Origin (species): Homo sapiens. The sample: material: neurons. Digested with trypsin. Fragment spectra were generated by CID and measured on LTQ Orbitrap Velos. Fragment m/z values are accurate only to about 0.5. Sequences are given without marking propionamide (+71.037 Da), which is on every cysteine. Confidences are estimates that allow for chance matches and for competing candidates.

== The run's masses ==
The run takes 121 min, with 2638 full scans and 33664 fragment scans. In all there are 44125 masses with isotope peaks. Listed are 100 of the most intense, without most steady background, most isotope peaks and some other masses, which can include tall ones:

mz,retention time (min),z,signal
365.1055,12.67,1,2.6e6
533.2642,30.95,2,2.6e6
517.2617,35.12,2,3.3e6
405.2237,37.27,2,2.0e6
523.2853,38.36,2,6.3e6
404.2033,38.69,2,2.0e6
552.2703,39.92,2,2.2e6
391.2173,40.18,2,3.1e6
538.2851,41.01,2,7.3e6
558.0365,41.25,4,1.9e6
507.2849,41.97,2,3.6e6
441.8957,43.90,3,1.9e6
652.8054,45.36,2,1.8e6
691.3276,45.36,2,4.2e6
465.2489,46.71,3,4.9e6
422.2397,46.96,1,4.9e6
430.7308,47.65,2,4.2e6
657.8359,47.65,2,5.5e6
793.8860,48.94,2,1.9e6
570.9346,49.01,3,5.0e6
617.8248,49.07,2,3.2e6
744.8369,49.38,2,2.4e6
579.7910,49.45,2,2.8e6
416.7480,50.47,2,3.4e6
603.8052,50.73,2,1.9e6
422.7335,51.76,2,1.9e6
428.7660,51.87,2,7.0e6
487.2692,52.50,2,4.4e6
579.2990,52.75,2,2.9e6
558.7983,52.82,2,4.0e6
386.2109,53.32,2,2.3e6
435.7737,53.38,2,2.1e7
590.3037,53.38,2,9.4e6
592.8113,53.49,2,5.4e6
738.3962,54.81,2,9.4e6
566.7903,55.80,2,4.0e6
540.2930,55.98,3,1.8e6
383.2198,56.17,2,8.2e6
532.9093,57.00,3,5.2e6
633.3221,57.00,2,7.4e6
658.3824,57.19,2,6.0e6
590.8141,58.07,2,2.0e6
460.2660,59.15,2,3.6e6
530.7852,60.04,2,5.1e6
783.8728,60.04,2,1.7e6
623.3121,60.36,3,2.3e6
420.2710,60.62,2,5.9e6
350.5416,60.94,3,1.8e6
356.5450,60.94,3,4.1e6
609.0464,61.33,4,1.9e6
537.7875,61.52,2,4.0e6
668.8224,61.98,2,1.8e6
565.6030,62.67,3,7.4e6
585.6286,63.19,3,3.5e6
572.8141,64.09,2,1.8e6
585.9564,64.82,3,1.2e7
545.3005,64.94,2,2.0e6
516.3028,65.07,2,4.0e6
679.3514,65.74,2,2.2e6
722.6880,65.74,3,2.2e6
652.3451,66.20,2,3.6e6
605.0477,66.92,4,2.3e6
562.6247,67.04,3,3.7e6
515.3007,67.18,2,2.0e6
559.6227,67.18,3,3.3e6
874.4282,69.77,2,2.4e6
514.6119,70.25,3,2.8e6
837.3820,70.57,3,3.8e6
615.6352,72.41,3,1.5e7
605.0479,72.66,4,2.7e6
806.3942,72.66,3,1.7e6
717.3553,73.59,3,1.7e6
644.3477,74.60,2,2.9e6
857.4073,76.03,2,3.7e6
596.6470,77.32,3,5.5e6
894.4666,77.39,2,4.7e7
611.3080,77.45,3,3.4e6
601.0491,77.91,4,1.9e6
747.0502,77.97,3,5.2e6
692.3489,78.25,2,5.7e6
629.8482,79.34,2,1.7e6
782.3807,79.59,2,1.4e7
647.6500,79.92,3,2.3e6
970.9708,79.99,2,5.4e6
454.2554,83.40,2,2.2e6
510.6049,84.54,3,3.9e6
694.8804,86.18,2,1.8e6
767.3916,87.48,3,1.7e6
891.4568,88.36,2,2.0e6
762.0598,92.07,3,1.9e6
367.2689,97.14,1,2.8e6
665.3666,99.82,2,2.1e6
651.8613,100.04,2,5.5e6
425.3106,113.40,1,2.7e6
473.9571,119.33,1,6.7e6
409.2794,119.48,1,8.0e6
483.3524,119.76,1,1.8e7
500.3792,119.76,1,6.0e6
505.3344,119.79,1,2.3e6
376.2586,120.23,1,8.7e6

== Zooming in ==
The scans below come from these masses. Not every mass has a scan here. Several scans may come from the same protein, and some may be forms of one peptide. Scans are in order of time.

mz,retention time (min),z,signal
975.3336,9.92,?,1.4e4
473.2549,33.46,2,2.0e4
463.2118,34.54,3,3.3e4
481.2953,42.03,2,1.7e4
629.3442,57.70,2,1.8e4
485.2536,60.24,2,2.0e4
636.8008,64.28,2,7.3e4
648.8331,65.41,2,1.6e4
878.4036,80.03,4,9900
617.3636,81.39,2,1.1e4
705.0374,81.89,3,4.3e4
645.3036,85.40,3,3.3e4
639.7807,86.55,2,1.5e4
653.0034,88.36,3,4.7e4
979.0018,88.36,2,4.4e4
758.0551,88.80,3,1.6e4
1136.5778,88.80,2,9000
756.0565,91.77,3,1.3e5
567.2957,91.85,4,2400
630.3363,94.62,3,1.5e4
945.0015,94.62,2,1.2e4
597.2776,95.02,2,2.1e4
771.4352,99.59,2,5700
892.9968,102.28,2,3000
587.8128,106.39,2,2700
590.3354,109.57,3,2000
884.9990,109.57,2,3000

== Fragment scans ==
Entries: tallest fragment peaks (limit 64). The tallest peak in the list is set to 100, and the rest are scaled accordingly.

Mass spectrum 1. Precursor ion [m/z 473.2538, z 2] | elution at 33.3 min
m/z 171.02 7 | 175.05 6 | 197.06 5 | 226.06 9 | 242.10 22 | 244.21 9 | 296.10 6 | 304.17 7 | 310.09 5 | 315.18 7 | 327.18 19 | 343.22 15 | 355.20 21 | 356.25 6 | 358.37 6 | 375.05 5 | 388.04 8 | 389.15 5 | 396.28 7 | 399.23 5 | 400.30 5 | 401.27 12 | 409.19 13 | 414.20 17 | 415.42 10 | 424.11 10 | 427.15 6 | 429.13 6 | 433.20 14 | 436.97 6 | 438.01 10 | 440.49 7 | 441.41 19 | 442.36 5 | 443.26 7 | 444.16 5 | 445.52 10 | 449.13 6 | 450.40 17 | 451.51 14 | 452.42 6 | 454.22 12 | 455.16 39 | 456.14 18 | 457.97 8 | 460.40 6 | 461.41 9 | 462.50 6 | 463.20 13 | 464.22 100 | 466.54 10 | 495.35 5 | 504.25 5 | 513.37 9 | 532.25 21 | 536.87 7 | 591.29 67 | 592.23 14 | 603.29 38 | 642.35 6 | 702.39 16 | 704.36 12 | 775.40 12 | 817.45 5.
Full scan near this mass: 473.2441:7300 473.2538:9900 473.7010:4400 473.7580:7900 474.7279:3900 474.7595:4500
Hits:
- GSVVAVEER - almost certain, 99%
Assignments:
ion	m/z
y1	175.05
b3-H2O	226.06
b3	244.21
y2	304.17
a4	315.18
b4	343.22
b5-H2O	396.28
y7 2+	401.27
b5	414.20
y3	433.20
prec-H2O 2+	464.22
b6-H2O	495.35
b6	513.37
y4	532.25
y5	603.29
b7	642.35
y6	702.39

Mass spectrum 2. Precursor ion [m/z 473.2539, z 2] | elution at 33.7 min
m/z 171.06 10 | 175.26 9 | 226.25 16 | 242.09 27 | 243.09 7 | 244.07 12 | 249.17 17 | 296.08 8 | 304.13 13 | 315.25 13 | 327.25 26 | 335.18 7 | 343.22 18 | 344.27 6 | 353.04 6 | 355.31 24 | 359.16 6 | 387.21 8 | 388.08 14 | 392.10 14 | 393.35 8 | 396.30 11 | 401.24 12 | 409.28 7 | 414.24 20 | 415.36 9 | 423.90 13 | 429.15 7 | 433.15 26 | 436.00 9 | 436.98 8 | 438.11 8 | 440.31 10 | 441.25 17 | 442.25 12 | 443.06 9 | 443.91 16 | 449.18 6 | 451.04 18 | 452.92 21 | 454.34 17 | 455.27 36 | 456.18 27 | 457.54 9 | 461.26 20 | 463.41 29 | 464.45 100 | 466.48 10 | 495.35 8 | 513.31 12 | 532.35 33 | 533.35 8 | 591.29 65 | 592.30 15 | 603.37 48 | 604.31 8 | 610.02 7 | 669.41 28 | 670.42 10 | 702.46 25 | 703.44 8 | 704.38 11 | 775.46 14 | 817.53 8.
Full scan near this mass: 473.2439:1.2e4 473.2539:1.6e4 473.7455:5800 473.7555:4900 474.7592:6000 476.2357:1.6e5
The same precursor as scan 1 and at about the same time. Shared peaks include that scan's b6, y1, y2, y3, y4, y5, y6 and y7 2+.
Hits:
- GSVVAVEER - almost certain, 99%
Assignments:
ion	m/z
y1	175.26
b3-H2O	226.25
b3	244.07
y2	304.13
b4	343.22
b5-H2O	396.30
y7 2+	401.24
b5	414.24
y3	433.15
prec-H2O 2+	464.45
b6-H2O	495.35
b6	513.31
y4	532.35
y4 M+1	533.35
y5	603.37
y5 M+1	604.31
y6	702.46
y6 M+1	703.44

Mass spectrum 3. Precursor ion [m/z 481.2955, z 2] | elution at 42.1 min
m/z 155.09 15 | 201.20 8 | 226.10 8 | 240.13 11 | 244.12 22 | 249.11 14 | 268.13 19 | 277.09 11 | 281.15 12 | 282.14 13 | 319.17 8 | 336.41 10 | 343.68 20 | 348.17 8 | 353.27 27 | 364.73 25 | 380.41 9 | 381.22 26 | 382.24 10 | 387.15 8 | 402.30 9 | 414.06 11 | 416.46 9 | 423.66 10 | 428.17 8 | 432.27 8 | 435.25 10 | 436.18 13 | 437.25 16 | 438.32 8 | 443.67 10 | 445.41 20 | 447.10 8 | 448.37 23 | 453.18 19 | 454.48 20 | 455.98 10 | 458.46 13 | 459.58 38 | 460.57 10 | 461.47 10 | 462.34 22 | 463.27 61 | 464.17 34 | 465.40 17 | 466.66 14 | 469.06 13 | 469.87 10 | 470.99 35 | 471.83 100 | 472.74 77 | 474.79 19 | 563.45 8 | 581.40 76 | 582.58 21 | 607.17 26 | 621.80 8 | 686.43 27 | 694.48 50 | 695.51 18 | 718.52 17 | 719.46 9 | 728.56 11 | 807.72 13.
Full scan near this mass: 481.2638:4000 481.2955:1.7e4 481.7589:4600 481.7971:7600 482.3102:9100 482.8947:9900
Hits:
- GPIITVHPK - almost certain, 99%
Assignments:
ion	m/z
b2	155.09
a3	240.13
y2	244.12
b3	268.13
y3 or b4	381.22
y4-NH3	463.27
prec-H2O 2+	471.83
y5	581.40
y5 M+1	582.58
y6	694.48
y6 M+1	695.51
b7	718.52
b7 M+1	719.46

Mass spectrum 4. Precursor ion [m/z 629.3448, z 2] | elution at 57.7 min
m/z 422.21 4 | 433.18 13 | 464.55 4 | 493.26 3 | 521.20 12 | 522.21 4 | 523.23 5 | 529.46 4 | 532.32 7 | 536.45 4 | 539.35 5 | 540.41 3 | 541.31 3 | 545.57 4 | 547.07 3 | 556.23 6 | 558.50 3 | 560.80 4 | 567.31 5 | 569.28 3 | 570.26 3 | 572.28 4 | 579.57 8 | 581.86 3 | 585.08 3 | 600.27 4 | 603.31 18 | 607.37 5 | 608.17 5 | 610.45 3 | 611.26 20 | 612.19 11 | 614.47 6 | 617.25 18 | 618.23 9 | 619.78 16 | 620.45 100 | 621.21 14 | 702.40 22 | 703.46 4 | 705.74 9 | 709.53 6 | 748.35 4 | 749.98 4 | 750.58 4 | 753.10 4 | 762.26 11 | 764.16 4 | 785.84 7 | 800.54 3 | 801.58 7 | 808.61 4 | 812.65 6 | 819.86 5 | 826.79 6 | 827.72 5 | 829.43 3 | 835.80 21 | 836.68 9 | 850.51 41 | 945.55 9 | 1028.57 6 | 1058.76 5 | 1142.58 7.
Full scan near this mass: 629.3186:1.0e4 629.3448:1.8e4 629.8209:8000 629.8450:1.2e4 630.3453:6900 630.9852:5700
Relative to scan 2, the neutral mass is about 312.18 Da heavier. Recurring here: that scan's y3, y4, y5 and y6.
Hits:
- QALGSVVAVEER - almost certain, 99%
Assignments:
ion	m/z
y3	433.18
y4	532.32
b6-NH3	539.35
y5	603.31
prec-H2O 2+	620.45
y6	702.40
y6 M+1	703.46
y9	945.55

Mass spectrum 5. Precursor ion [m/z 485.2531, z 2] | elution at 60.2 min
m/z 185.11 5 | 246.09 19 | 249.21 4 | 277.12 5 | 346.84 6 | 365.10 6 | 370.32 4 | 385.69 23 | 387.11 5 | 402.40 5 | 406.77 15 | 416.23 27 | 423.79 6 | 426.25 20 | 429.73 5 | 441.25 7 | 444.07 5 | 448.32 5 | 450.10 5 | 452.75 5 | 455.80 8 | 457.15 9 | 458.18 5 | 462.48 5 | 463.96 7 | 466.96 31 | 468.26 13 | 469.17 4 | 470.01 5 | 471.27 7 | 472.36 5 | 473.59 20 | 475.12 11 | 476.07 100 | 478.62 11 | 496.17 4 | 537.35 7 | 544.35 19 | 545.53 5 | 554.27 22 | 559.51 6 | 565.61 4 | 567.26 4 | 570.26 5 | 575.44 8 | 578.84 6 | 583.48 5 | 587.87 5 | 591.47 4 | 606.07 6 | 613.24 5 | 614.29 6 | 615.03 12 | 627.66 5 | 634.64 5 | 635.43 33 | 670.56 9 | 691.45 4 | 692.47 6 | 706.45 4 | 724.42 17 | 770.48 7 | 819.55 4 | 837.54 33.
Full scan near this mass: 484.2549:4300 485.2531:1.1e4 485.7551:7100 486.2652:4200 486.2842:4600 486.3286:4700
Hits:
- GDGPVQGIIN - about even, 60%
- none of these - about even, 40%
Assignments:
ion	m/z
y2	246.09
y4	416.23
b5	426.25
prec-H2O 2+	476.07
b6-NH3	537.35
y5	544.35
y5 M+1	545.53
b6	554.27
b8-H2O	706.45
b8	724.42
b9-H2O	819.55
b9	837.54

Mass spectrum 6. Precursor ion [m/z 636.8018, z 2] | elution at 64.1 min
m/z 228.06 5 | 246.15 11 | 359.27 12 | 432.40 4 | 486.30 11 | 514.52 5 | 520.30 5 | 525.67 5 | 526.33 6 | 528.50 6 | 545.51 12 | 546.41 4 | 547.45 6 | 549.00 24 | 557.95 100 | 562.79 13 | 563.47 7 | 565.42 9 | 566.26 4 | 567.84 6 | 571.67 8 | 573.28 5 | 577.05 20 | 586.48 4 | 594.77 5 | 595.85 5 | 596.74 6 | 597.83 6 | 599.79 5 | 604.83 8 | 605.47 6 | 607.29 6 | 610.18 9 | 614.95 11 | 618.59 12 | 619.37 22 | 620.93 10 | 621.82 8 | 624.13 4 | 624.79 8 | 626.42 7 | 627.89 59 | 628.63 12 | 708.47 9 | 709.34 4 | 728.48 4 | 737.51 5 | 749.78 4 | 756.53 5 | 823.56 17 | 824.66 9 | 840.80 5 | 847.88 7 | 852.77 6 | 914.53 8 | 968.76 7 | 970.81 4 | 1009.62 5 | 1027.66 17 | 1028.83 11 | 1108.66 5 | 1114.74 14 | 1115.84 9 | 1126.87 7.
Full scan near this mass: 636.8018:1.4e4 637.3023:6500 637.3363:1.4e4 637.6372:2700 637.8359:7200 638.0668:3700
Hits:
- SASGM(+15.99)DYWIVK - almost certain, 99%
Assignments:
ion	m/z
b3	246.15
y3	359.27
b5-H2O	432.40
y4-NH3	528.50
y4	545.51
y4 M+1	546.41
b6-H2O	547.45
y9-H2O 2+	549.00
y9 2+	557.95
b6	565.42
b6 M+1	566.26
prec-H2O 2+	627.89
y5	708.47
y5 M+1	709.34
b7	728.48
y6	823.56
y6 M+1	824.66
b8	914.53
y8 or b9	1027.66
b10-H2O	1108.66
y9	1114.74
y9 M+1	1115.84

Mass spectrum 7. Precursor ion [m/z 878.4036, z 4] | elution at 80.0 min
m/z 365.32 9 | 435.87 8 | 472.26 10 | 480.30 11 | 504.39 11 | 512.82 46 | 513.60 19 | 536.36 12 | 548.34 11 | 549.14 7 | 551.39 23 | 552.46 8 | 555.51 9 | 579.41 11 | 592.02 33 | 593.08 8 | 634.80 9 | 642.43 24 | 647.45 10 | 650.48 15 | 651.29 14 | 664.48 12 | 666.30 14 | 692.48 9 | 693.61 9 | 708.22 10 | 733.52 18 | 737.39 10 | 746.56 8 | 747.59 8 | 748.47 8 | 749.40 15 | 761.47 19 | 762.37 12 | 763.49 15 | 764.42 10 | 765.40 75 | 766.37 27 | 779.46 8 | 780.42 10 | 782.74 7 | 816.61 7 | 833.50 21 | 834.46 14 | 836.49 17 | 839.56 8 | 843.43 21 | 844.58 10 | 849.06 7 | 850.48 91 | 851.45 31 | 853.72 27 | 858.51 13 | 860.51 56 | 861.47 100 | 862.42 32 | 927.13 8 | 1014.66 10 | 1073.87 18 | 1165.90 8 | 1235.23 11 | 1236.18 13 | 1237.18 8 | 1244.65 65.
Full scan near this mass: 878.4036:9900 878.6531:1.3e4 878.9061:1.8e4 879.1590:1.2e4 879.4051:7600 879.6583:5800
Hits: unassigned

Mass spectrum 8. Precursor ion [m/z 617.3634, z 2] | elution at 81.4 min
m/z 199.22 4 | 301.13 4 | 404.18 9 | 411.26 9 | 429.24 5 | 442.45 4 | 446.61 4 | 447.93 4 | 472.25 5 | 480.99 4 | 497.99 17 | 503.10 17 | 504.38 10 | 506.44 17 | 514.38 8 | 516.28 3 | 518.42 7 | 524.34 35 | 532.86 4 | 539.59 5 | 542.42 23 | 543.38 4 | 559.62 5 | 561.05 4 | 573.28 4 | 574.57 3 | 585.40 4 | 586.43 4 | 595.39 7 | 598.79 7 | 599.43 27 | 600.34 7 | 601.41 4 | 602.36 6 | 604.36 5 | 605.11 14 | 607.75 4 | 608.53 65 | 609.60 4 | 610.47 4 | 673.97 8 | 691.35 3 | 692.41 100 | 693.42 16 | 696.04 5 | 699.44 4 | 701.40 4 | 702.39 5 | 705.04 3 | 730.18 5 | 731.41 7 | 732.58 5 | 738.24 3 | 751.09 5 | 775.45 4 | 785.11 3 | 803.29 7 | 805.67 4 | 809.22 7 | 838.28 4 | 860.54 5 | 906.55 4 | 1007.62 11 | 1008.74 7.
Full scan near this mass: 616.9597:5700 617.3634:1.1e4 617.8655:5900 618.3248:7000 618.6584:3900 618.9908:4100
Hits:
- ILTTIPGLSYR - almost certain, 99%
Assignments:
ion	m/z
a2	199.22
b4-H2O	411.26
b4	429.24
y9 2+	504.38
a5	514.38
b5-H2O	524.34
b5	542.42
b5 M+1	543.38
y5	595.39
prec-H2O 2+	608.53
y6	692.41
y6 M+1	693.42
y8	906.55
y9	1007.62
y9 M+1	1008.74

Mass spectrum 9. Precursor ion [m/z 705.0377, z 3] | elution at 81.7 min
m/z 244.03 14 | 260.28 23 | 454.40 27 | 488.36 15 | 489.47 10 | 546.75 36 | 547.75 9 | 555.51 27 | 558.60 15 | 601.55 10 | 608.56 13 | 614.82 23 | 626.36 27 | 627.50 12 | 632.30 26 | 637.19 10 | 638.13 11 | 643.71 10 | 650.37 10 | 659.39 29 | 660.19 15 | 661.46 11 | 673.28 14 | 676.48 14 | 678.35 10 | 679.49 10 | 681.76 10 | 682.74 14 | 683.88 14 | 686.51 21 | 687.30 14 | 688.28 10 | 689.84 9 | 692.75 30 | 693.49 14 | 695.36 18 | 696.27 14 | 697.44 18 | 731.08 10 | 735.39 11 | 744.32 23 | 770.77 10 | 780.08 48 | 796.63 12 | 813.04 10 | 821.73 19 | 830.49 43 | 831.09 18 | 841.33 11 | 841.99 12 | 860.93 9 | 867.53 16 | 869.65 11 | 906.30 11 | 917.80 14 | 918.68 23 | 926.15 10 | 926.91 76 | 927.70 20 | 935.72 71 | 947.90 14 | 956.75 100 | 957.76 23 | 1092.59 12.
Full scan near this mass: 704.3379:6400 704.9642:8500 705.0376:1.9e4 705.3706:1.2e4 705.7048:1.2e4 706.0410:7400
Hits:
- RGTDECAIESIAVAATPIPK - highly likely, 90%
Assignments:
ion	m/z
y2	244.03
y4	454.40
y5	555.51
b11-H2O 2+	614.82
y6	626.36
y6 M+1	627.50
b12 2+	659.39
y7	697.44
b14-H2O 2+	735.39
b14 2+	744.32
b15 2+	780.08
y8	796.63
b16 2+	830.49
y9	867.53
b18 2+	935.72

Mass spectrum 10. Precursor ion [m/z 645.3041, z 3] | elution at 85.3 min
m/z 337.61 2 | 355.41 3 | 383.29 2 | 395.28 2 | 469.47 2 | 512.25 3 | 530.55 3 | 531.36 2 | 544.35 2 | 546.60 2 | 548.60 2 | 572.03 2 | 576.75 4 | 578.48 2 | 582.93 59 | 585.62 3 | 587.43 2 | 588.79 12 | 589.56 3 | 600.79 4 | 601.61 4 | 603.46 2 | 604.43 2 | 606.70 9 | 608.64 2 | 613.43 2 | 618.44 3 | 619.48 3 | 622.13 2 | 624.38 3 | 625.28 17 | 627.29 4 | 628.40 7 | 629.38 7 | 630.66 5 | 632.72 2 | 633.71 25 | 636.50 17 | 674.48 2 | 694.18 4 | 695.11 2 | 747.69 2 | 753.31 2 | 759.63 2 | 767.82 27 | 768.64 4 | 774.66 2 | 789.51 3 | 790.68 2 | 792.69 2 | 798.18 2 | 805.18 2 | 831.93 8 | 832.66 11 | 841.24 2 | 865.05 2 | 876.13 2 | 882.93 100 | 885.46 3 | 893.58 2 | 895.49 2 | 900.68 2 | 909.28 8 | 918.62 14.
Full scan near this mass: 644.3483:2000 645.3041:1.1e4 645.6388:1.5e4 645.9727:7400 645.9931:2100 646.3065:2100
Hits:
- VATEFESFSFDATFHAK - almost certain, 99%
Assignments:
ion	m/z
y15 3+	588.79
y6	674.48
y13 2+	767.82
y7	789.51
y14 2+	831.93
y16-H2O 2+ or y16-NH3 2+	909.28

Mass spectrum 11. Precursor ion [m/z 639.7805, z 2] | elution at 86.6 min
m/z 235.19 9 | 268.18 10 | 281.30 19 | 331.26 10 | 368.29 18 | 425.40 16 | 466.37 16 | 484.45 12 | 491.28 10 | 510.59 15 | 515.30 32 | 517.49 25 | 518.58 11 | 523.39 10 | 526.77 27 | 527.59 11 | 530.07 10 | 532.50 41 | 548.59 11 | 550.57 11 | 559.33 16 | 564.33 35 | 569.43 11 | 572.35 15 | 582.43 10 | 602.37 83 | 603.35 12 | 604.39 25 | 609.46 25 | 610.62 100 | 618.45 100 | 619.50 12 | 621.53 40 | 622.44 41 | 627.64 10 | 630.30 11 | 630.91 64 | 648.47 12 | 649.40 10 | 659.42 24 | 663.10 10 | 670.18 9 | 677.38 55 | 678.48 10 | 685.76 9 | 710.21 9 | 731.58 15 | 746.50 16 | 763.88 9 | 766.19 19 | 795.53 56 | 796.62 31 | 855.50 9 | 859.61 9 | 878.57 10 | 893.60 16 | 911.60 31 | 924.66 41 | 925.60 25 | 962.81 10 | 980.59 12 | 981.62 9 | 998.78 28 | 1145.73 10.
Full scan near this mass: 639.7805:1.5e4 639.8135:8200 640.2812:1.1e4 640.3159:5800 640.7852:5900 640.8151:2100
Hits:
- VATEFESFSFD - almost certain, 99%
Assignments:
ion	m/z
y2	281.30
y3	368.29
y4	515.30
b5	548.59
y5	602.37
y5 M+1	603.35
prec-H2O 2+	630.91
b6-H2O	659.42
b6	677.38
b6 M+1	678.48
y6	731.58
b7-H2O	746.50
y7	878.57
b8-H2O	893.60
b8	911.60
b9-H2O	980.59
b9-H2O M+1	981.62
b10	1145.73

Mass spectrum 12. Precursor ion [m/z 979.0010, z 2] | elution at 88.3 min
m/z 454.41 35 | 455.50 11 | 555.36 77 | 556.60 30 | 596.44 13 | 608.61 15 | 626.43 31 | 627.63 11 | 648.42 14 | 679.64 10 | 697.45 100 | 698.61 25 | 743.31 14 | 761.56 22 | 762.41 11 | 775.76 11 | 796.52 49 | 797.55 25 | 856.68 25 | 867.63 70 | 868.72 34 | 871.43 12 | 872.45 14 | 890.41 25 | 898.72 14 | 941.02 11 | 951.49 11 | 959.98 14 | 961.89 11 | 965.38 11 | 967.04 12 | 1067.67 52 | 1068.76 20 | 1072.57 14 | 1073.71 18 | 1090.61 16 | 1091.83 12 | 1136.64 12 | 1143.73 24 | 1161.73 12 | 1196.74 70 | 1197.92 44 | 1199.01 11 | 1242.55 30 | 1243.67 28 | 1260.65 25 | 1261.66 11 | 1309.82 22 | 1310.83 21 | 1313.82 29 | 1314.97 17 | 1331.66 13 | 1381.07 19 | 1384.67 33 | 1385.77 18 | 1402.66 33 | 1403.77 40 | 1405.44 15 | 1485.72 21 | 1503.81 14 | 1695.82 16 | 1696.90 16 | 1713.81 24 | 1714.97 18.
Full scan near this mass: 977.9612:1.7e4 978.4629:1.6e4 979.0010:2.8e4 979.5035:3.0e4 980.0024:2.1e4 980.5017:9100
Relative to scan 9, this peptide measures about 156.10 Da lighter. Recurring here: scan 9's y4, y5, y6, y7, y8 and y9.
Hits:
- GTDECAIESIAVAATPIPK - almost certain, 99%
Assignments:
ion	m/z
y4	454.41
y4 M+1	455.50
y5	555.36
y6	626.43
b6	648.42
y7	697.45
y7 M+1	698.61
b7-H2O	743.31
y8	796.52
y8 M+1	797.55
y9	867.63
y9 M+1	868.72
b8-H2O	872.45
b8	890.41
y11	1067.67
y11 M+1	1068.76
b10-H2O	1072.57
b10	1090.61
y12	1196.74
y12 M+1	1197.92
b12-H2O	1242.55
b12-H2O M+1	1243.67
b12	1260.65
b12 M+1	1261.66
y13	1309.82
y13 M+1	1310.83
b13	1331.66
b14-H2O	1384.67
b14-H2O M+1	1385.77
b14	1402.66
b15-H2O	1485.72
b15	1503.81
b17-H2O	1695.82
b17-H2O M+1	1696.90
b17	1713.81
b17 M+1	1714.97

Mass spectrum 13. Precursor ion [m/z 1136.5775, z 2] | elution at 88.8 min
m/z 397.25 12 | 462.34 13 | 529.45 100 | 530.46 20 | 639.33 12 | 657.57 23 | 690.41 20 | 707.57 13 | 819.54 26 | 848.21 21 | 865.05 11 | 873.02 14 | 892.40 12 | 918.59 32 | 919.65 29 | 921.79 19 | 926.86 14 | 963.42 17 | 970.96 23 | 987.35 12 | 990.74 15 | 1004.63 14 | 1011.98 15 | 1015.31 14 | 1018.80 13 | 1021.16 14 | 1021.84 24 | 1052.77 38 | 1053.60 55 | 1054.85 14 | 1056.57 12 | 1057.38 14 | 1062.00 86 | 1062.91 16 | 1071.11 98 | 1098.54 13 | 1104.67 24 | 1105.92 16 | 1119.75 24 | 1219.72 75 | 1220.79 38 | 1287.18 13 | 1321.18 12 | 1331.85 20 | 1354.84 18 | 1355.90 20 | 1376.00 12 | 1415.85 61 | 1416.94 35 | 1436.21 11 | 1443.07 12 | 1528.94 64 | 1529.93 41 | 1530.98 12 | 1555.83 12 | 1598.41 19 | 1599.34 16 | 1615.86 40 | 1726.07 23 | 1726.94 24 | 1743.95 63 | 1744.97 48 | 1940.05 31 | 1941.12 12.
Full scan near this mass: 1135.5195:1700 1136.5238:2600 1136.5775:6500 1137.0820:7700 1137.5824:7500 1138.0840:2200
Hits:
- LYHLYEVGEDPVLSQPVTVN - almost certain, 99%
Assignments:
ion	m/z
y5	529.45
y5 M+1	530.46
y6	657.57
b5	690.41
b6	819.54
b7	918.59
b18 2+	1021.16
y10	1053.60
b9	1104.67
b10	1219.72
b10 M+1	1220.79
y13	1354.84
b12	1415.85
b12 M+1	1416.94
b13	1528.94
b13 M+1	1529.93
b14	1615.86
b15-H2O	1726.07
b15	1743.95
b15 M+1	1744.97
b17	1940.05
b17 M+1	1941.12

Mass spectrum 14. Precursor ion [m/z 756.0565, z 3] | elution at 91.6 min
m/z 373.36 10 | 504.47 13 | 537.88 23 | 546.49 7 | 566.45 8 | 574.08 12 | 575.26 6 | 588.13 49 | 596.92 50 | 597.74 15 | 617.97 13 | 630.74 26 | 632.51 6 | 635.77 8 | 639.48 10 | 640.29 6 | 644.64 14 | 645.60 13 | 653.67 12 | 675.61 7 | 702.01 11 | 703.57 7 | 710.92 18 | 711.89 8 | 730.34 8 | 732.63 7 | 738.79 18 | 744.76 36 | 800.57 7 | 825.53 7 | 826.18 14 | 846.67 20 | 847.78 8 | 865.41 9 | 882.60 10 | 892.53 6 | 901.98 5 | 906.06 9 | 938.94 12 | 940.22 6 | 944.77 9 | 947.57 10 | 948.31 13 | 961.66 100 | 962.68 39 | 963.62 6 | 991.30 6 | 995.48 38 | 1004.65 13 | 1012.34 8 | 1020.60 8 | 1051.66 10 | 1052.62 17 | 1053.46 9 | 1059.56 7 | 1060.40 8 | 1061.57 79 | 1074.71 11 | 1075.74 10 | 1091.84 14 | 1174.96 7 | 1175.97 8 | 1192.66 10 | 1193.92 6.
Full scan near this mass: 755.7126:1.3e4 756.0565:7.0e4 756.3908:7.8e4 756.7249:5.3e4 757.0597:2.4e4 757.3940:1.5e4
Hits:
- EDVNLMMSSGQILGIRFLDK - highly likely, 90%
Assignments:
ion	m/z
y9 2+	537.88
b11-H2O 2+	588.13
b11 2+	596.92
y11 2+	630.74
b12 2+	653.67
b14 2+	738.79
y8	961.66
y8 M+1	962.68
b19-H2O 2+	1051.66
y9	1074.71
y9 M+1	1075.74
b11	1192.66

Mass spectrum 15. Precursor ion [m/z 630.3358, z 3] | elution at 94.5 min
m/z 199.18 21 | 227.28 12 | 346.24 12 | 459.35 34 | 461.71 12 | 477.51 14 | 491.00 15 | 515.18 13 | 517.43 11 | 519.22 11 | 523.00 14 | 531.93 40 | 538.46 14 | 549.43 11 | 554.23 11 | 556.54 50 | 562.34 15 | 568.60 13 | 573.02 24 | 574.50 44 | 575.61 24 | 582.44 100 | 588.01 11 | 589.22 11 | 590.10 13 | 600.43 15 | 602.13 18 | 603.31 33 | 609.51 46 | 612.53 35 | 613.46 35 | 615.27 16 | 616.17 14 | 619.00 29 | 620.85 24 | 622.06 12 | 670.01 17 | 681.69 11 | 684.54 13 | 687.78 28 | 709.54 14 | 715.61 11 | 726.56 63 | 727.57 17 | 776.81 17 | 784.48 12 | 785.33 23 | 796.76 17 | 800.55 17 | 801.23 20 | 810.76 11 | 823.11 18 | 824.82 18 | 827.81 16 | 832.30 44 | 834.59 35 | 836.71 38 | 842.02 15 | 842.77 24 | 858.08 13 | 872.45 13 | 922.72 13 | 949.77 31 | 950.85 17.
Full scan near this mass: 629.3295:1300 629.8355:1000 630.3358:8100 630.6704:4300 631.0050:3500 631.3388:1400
Hits:
- LLAEEAVTLDM(+15.99)LDLGAAK - almost certain, 99%
Assignments:
ion	m/z
b2	227.28
y4	346.24
y5	459.35
y10 2+	531.93
b5-H2O	538.46
b5	556.54
y6	574.50
y11 2+	582.44
b11 2+	602.13
b6-H2O	609.51
b7	726.56
b7 M+1	727.57
y15 2+	796.76
b15 2+	801.23
y16 2+	832.30
y8	834.59
b16 2+	836.71
y9	949.77
y9 M+1	950.85

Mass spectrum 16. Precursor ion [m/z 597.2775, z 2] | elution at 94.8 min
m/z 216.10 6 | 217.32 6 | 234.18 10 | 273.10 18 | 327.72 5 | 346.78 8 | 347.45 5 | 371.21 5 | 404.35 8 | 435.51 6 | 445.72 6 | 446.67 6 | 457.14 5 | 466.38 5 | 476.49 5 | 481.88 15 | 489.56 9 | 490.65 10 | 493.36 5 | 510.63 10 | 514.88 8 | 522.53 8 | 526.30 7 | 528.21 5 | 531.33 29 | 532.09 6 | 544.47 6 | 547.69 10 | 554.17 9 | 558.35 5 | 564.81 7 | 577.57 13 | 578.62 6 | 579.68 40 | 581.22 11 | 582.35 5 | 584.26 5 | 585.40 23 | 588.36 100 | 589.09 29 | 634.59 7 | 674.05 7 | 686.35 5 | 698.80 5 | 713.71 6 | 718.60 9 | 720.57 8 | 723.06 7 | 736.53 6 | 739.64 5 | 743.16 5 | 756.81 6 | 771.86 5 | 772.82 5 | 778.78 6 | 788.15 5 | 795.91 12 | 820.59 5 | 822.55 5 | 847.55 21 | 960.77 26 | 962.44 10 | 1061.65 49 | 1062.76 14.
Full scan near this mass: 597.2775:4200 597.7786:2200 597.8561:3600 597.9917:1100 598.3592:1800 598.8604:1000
Hits:
- DPFNPFELTN - almost certain, 98%
Assignments:
ion	m/z
y2-NH3	217.32
y2	234.18
y3	347.45
y4	476.49
prec-H2O 2+	588.36
b6	718.60
y6	720.57
b7	847.55
b8	960.77
b9	1061.65
b9 M+1	1062.76

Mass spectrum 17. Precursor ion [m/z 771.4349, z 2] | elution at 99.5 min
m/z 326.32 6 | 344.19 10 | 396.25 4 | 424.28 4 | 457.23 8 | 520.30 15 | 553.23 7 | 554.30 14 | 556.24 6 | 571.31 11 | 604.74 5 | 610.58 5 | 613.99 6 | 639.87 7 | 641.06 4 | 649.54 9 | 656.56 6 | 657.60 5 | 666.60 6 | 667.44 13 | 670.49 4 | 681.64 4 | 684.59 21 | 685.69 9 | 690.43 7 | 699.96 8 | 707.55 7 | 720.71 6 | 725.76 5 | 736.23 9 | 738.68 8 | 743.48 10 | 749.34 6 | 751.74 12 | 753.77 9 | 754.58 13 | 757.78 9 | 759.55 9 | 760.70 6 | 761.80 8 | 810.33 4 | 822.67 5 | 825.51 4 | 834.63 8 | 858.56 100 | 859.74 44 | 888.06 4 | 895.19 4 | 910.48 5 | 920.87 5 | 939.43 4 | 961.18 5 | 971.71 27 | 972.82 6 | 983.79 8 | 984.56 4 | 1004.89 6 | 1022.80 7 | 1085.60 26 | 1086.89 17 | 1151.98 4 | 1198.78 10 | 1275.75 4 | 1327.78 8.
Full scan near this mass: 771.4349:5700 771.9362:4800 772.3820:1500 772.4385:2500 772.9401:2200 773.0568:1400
Hits:
- ITELNLPQLEMLK - almost certain, 99%
Assignments:
ion	m/z
b3-H2O	326.32
b3	344.19
b4	457.23
y4	520.30
b5-H2O	553.23
b5-NH3	554.30
b5	571.31
b6-NH3	667.44
b6	684.59
b6 M+1	685.69
y6-H2O	743.48
y7	858.56
y7 M+1	859.74
y8	971.71
y8 M+1	972.82
b9	1022.80
y9	1085.60
y10	1198.78
y11	1327.78

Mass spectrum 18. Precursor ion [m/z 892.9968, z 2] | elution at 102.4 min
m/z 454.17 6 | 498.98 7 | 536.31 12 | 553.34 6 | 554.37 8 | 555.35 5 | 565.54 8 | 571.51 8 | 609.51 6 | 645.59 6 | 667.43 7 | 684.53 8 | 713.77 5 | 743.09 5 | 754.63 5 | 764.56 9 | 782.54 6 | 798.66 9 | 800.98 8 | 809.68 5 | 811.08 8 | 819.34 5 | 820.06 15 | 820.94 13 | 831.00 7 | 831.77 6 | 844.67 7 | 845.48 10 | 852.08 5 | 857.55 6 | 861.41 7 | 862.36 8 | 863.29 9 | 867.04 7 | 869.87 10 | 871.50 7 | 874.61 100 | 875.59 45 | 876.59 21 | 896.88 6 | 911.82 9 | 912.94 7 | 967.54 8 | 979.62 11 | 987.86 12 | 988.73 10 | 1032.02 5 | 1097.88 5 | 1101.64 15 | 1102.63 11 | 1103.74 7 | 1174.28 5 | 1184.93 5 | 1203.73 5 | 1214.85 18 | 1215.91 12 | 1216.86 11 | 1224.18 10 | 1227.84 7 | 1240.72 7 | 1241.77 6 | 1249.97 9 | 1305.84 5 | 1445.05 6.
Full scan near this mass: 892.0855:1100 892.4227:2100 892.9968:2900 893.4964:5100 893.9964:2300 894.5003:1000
Hits:
- INITELNLPQLEM(+15.99)LK - more likely than not, 80%
- none of these - less likely, 20%
Assignments:
ion	m/z
y4	536.31
b5-H2O	553.34
b5-NH3	554.37
b5	571.51
b6-NH3	667.43
b6	684.53
b7	798.66
y7-NH3	857.55
y7	874.61
y7 M+1	875.59
b8	911.82
y8	987.86
y9	1101.64
y9 M+1	1102.63
y10	1214.85
y10 M+1	1215.91
b11	1249.97
y12	1445.05

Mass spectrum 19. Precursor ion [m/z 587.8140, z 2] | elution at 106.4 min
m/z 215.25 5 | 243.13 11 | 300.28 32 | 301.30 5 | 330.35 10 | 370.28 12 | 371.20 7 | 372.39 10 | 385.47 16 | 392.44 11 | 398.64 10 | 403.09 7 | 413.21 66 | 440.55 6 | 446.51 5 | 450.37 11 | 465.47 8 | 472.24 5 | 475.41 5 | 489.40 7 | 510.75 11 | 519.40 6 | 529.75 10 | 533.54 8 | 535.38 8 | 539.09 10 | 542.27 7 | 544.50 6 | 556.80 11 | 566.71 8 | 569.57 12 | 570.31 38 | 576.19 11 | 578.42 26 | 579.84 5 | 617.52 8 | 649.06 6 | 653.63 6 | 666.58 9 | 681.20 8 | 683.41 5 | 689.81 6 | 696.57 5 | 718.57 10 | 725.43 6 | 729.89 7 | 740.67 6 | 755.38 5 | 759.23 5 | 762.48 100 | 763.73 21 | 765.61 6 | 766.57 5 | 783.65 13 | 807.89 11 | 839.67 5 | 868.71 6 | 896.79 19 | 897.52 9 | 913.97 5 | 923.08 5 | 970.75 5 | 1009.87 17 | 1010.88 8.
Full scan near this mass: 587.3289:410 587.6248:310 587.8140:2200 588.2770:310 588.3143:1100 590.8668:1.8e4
Hits:
- LGELPSWILM(+15.99) - almost certain, 99%
Assignments:
ion	m/z
b3	300.28
a4	385.47
y3	392.44
b4	413.21
y4	578.42
y6	762.48
b7-H2O	765.61
b7	783.65
a8	868.71
b8	896.79
b9	1009.87
b9 M+1	1010.88

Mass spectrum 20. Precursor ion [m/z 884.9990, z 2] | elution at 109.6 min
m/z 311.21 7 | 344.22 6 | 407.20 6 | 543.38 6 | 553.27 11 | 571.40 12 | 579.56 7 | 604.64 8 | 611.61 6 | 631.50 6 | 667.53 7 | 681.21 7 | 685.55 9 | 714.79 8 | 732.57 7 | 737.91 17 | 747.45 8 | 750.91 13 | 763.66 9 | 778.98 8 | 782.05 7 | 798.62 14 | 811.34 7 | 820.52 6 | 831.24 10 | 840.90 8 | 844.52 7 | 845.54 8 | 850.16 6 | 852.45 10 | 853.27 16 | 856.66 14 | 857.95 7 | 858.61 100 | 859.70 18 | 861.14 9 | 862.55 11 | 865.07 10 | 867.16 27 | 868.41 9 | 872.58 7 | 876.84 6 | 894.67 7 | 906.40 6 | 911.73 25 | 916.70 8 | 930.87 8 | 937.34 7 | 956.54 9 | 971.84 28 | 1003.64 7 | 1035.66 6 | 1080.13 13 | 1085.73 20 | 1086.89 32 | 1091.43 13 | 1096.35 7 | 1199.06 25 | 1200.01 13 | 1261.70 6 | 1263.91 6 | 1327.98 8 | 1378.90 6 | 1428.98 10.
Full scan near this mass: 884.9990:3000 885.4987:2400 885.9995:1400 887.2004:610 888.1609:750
Relative to scan 17, the neutral mass is about 227.13 Da heavier. Recurring here: that scan's y7, y8, y9 and y11. Moved by the same mass: that scan's b3 to 571.40 (b5 here), b5 to 798.62 (b7 here), b6 to 911.73 (b8 here).
Hits:
- INITELNLPQLEMLK - almost certain, 99%
Assignments:
ion	m/z
b5	571.40
b6-NH3	667.53
b7	798.62
y7	858.61
y7 M+1	859.70
b8-NH3	894.67
b8	911.73
y8	971.84
y9	1085.73
y11	1327.98
b12	1378.90
y12	1428.98

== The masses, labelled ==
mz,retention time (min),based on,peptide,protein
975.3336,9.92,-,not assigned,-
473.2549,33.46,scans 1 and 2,GSVVAVEER,MAN2B2
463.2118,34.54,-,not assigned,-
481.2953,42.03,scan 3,GPIITVHPK,MAN2B2
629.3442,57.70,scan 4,QALGSVVAVEER,MAN2B2
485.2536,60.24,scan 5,GDGPVQGIIN (uncertain),"SOD1, if the peptide is right"
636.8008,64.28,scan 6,SASGM(+15.99)DYWIVK,CTSC
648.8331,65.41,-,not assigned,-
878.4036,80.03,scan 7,not assigned,-
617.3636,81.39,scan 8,ILTTIPGLSYR,MAN2B2
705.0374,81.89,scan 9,RGTDECAIESIAVAATPIPK,CTSC
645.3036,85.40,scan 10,VATEFESFSFDATFHAK,CASP3
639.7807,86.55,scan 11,VATEFESFSFD,CASP3
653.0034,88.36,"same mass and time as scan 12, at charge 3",GTDECAIESIAVAATPIPK,CTSC
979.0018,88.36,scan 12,GTDECAIESIAVAATPIPK,CTSC
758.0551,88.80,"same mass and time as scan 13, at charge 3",LYHLYEVGEDPVLSQPVTVN,MAN2B2
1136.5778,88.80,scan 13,LYHLYEVGEDPVLSQPVTVN,MAN2B2
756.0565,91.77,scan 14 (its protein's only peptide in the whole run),EDVNLMMSSGQILGIRFLDK,ZBTB14 (rests on one peptide)
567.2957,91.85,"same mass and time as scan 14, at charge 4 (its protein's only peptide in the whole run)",EDVNLMMSSGQILGIRFLDK,ZBTB14 (rests on one peptide)
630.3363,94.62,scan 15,LLAEEAVTLDM(+15.99)LDLGAAK,ATP5F1D
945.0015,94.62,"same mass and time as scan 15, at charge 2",LLAEEAVTLDM(+15.99)LDLGAAK,ATP5F1D
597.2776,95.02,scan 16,DPFNPFELTN,CTSC
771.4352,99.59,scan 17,ITELNLPQLEMLK,PFDN5
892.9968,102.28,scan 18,INITELNLPQLEM(+15.99)LK (uncertain),"PFDN5, if the peptide is right"
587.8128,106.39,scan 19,LGELPSWILM(+15.99),ATP5MF
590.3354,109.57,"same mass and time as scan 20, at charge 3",INITELNLPQLEMLK,PFDN5
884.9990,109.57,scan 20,INITELNLPQLEMLK,PFDN5

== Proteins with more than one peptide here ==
- Scans 1, 2, 3, 4, 8 and 13: 5 peptides of Epididymis-specific alpha-mannosidase (MAN2B2, Q9Y2E5). These scans cover residues 528-538, 917-936, 942-953 and 989-997 of its 1009 residues.
- Scans 6, 9, 12 and 16: 4 peptides of Dipeptidyl peptidase 1 (CTSC, P53634). These scans cover residues 395-404, 416-426 and 443-462 of its 463 residues.
- Scans 10 and 11: 2 peptides of Caspase-3 (CASP3, P42574). These scans cover residues 243-259 of its 277 residues.
- Scans 17 and 20: 2 peptides of Prefoldin subunit 5 (PFDN5, Q99471). These scans cover residues 5-19 of its 154 residues. Scan 18 may belong here too.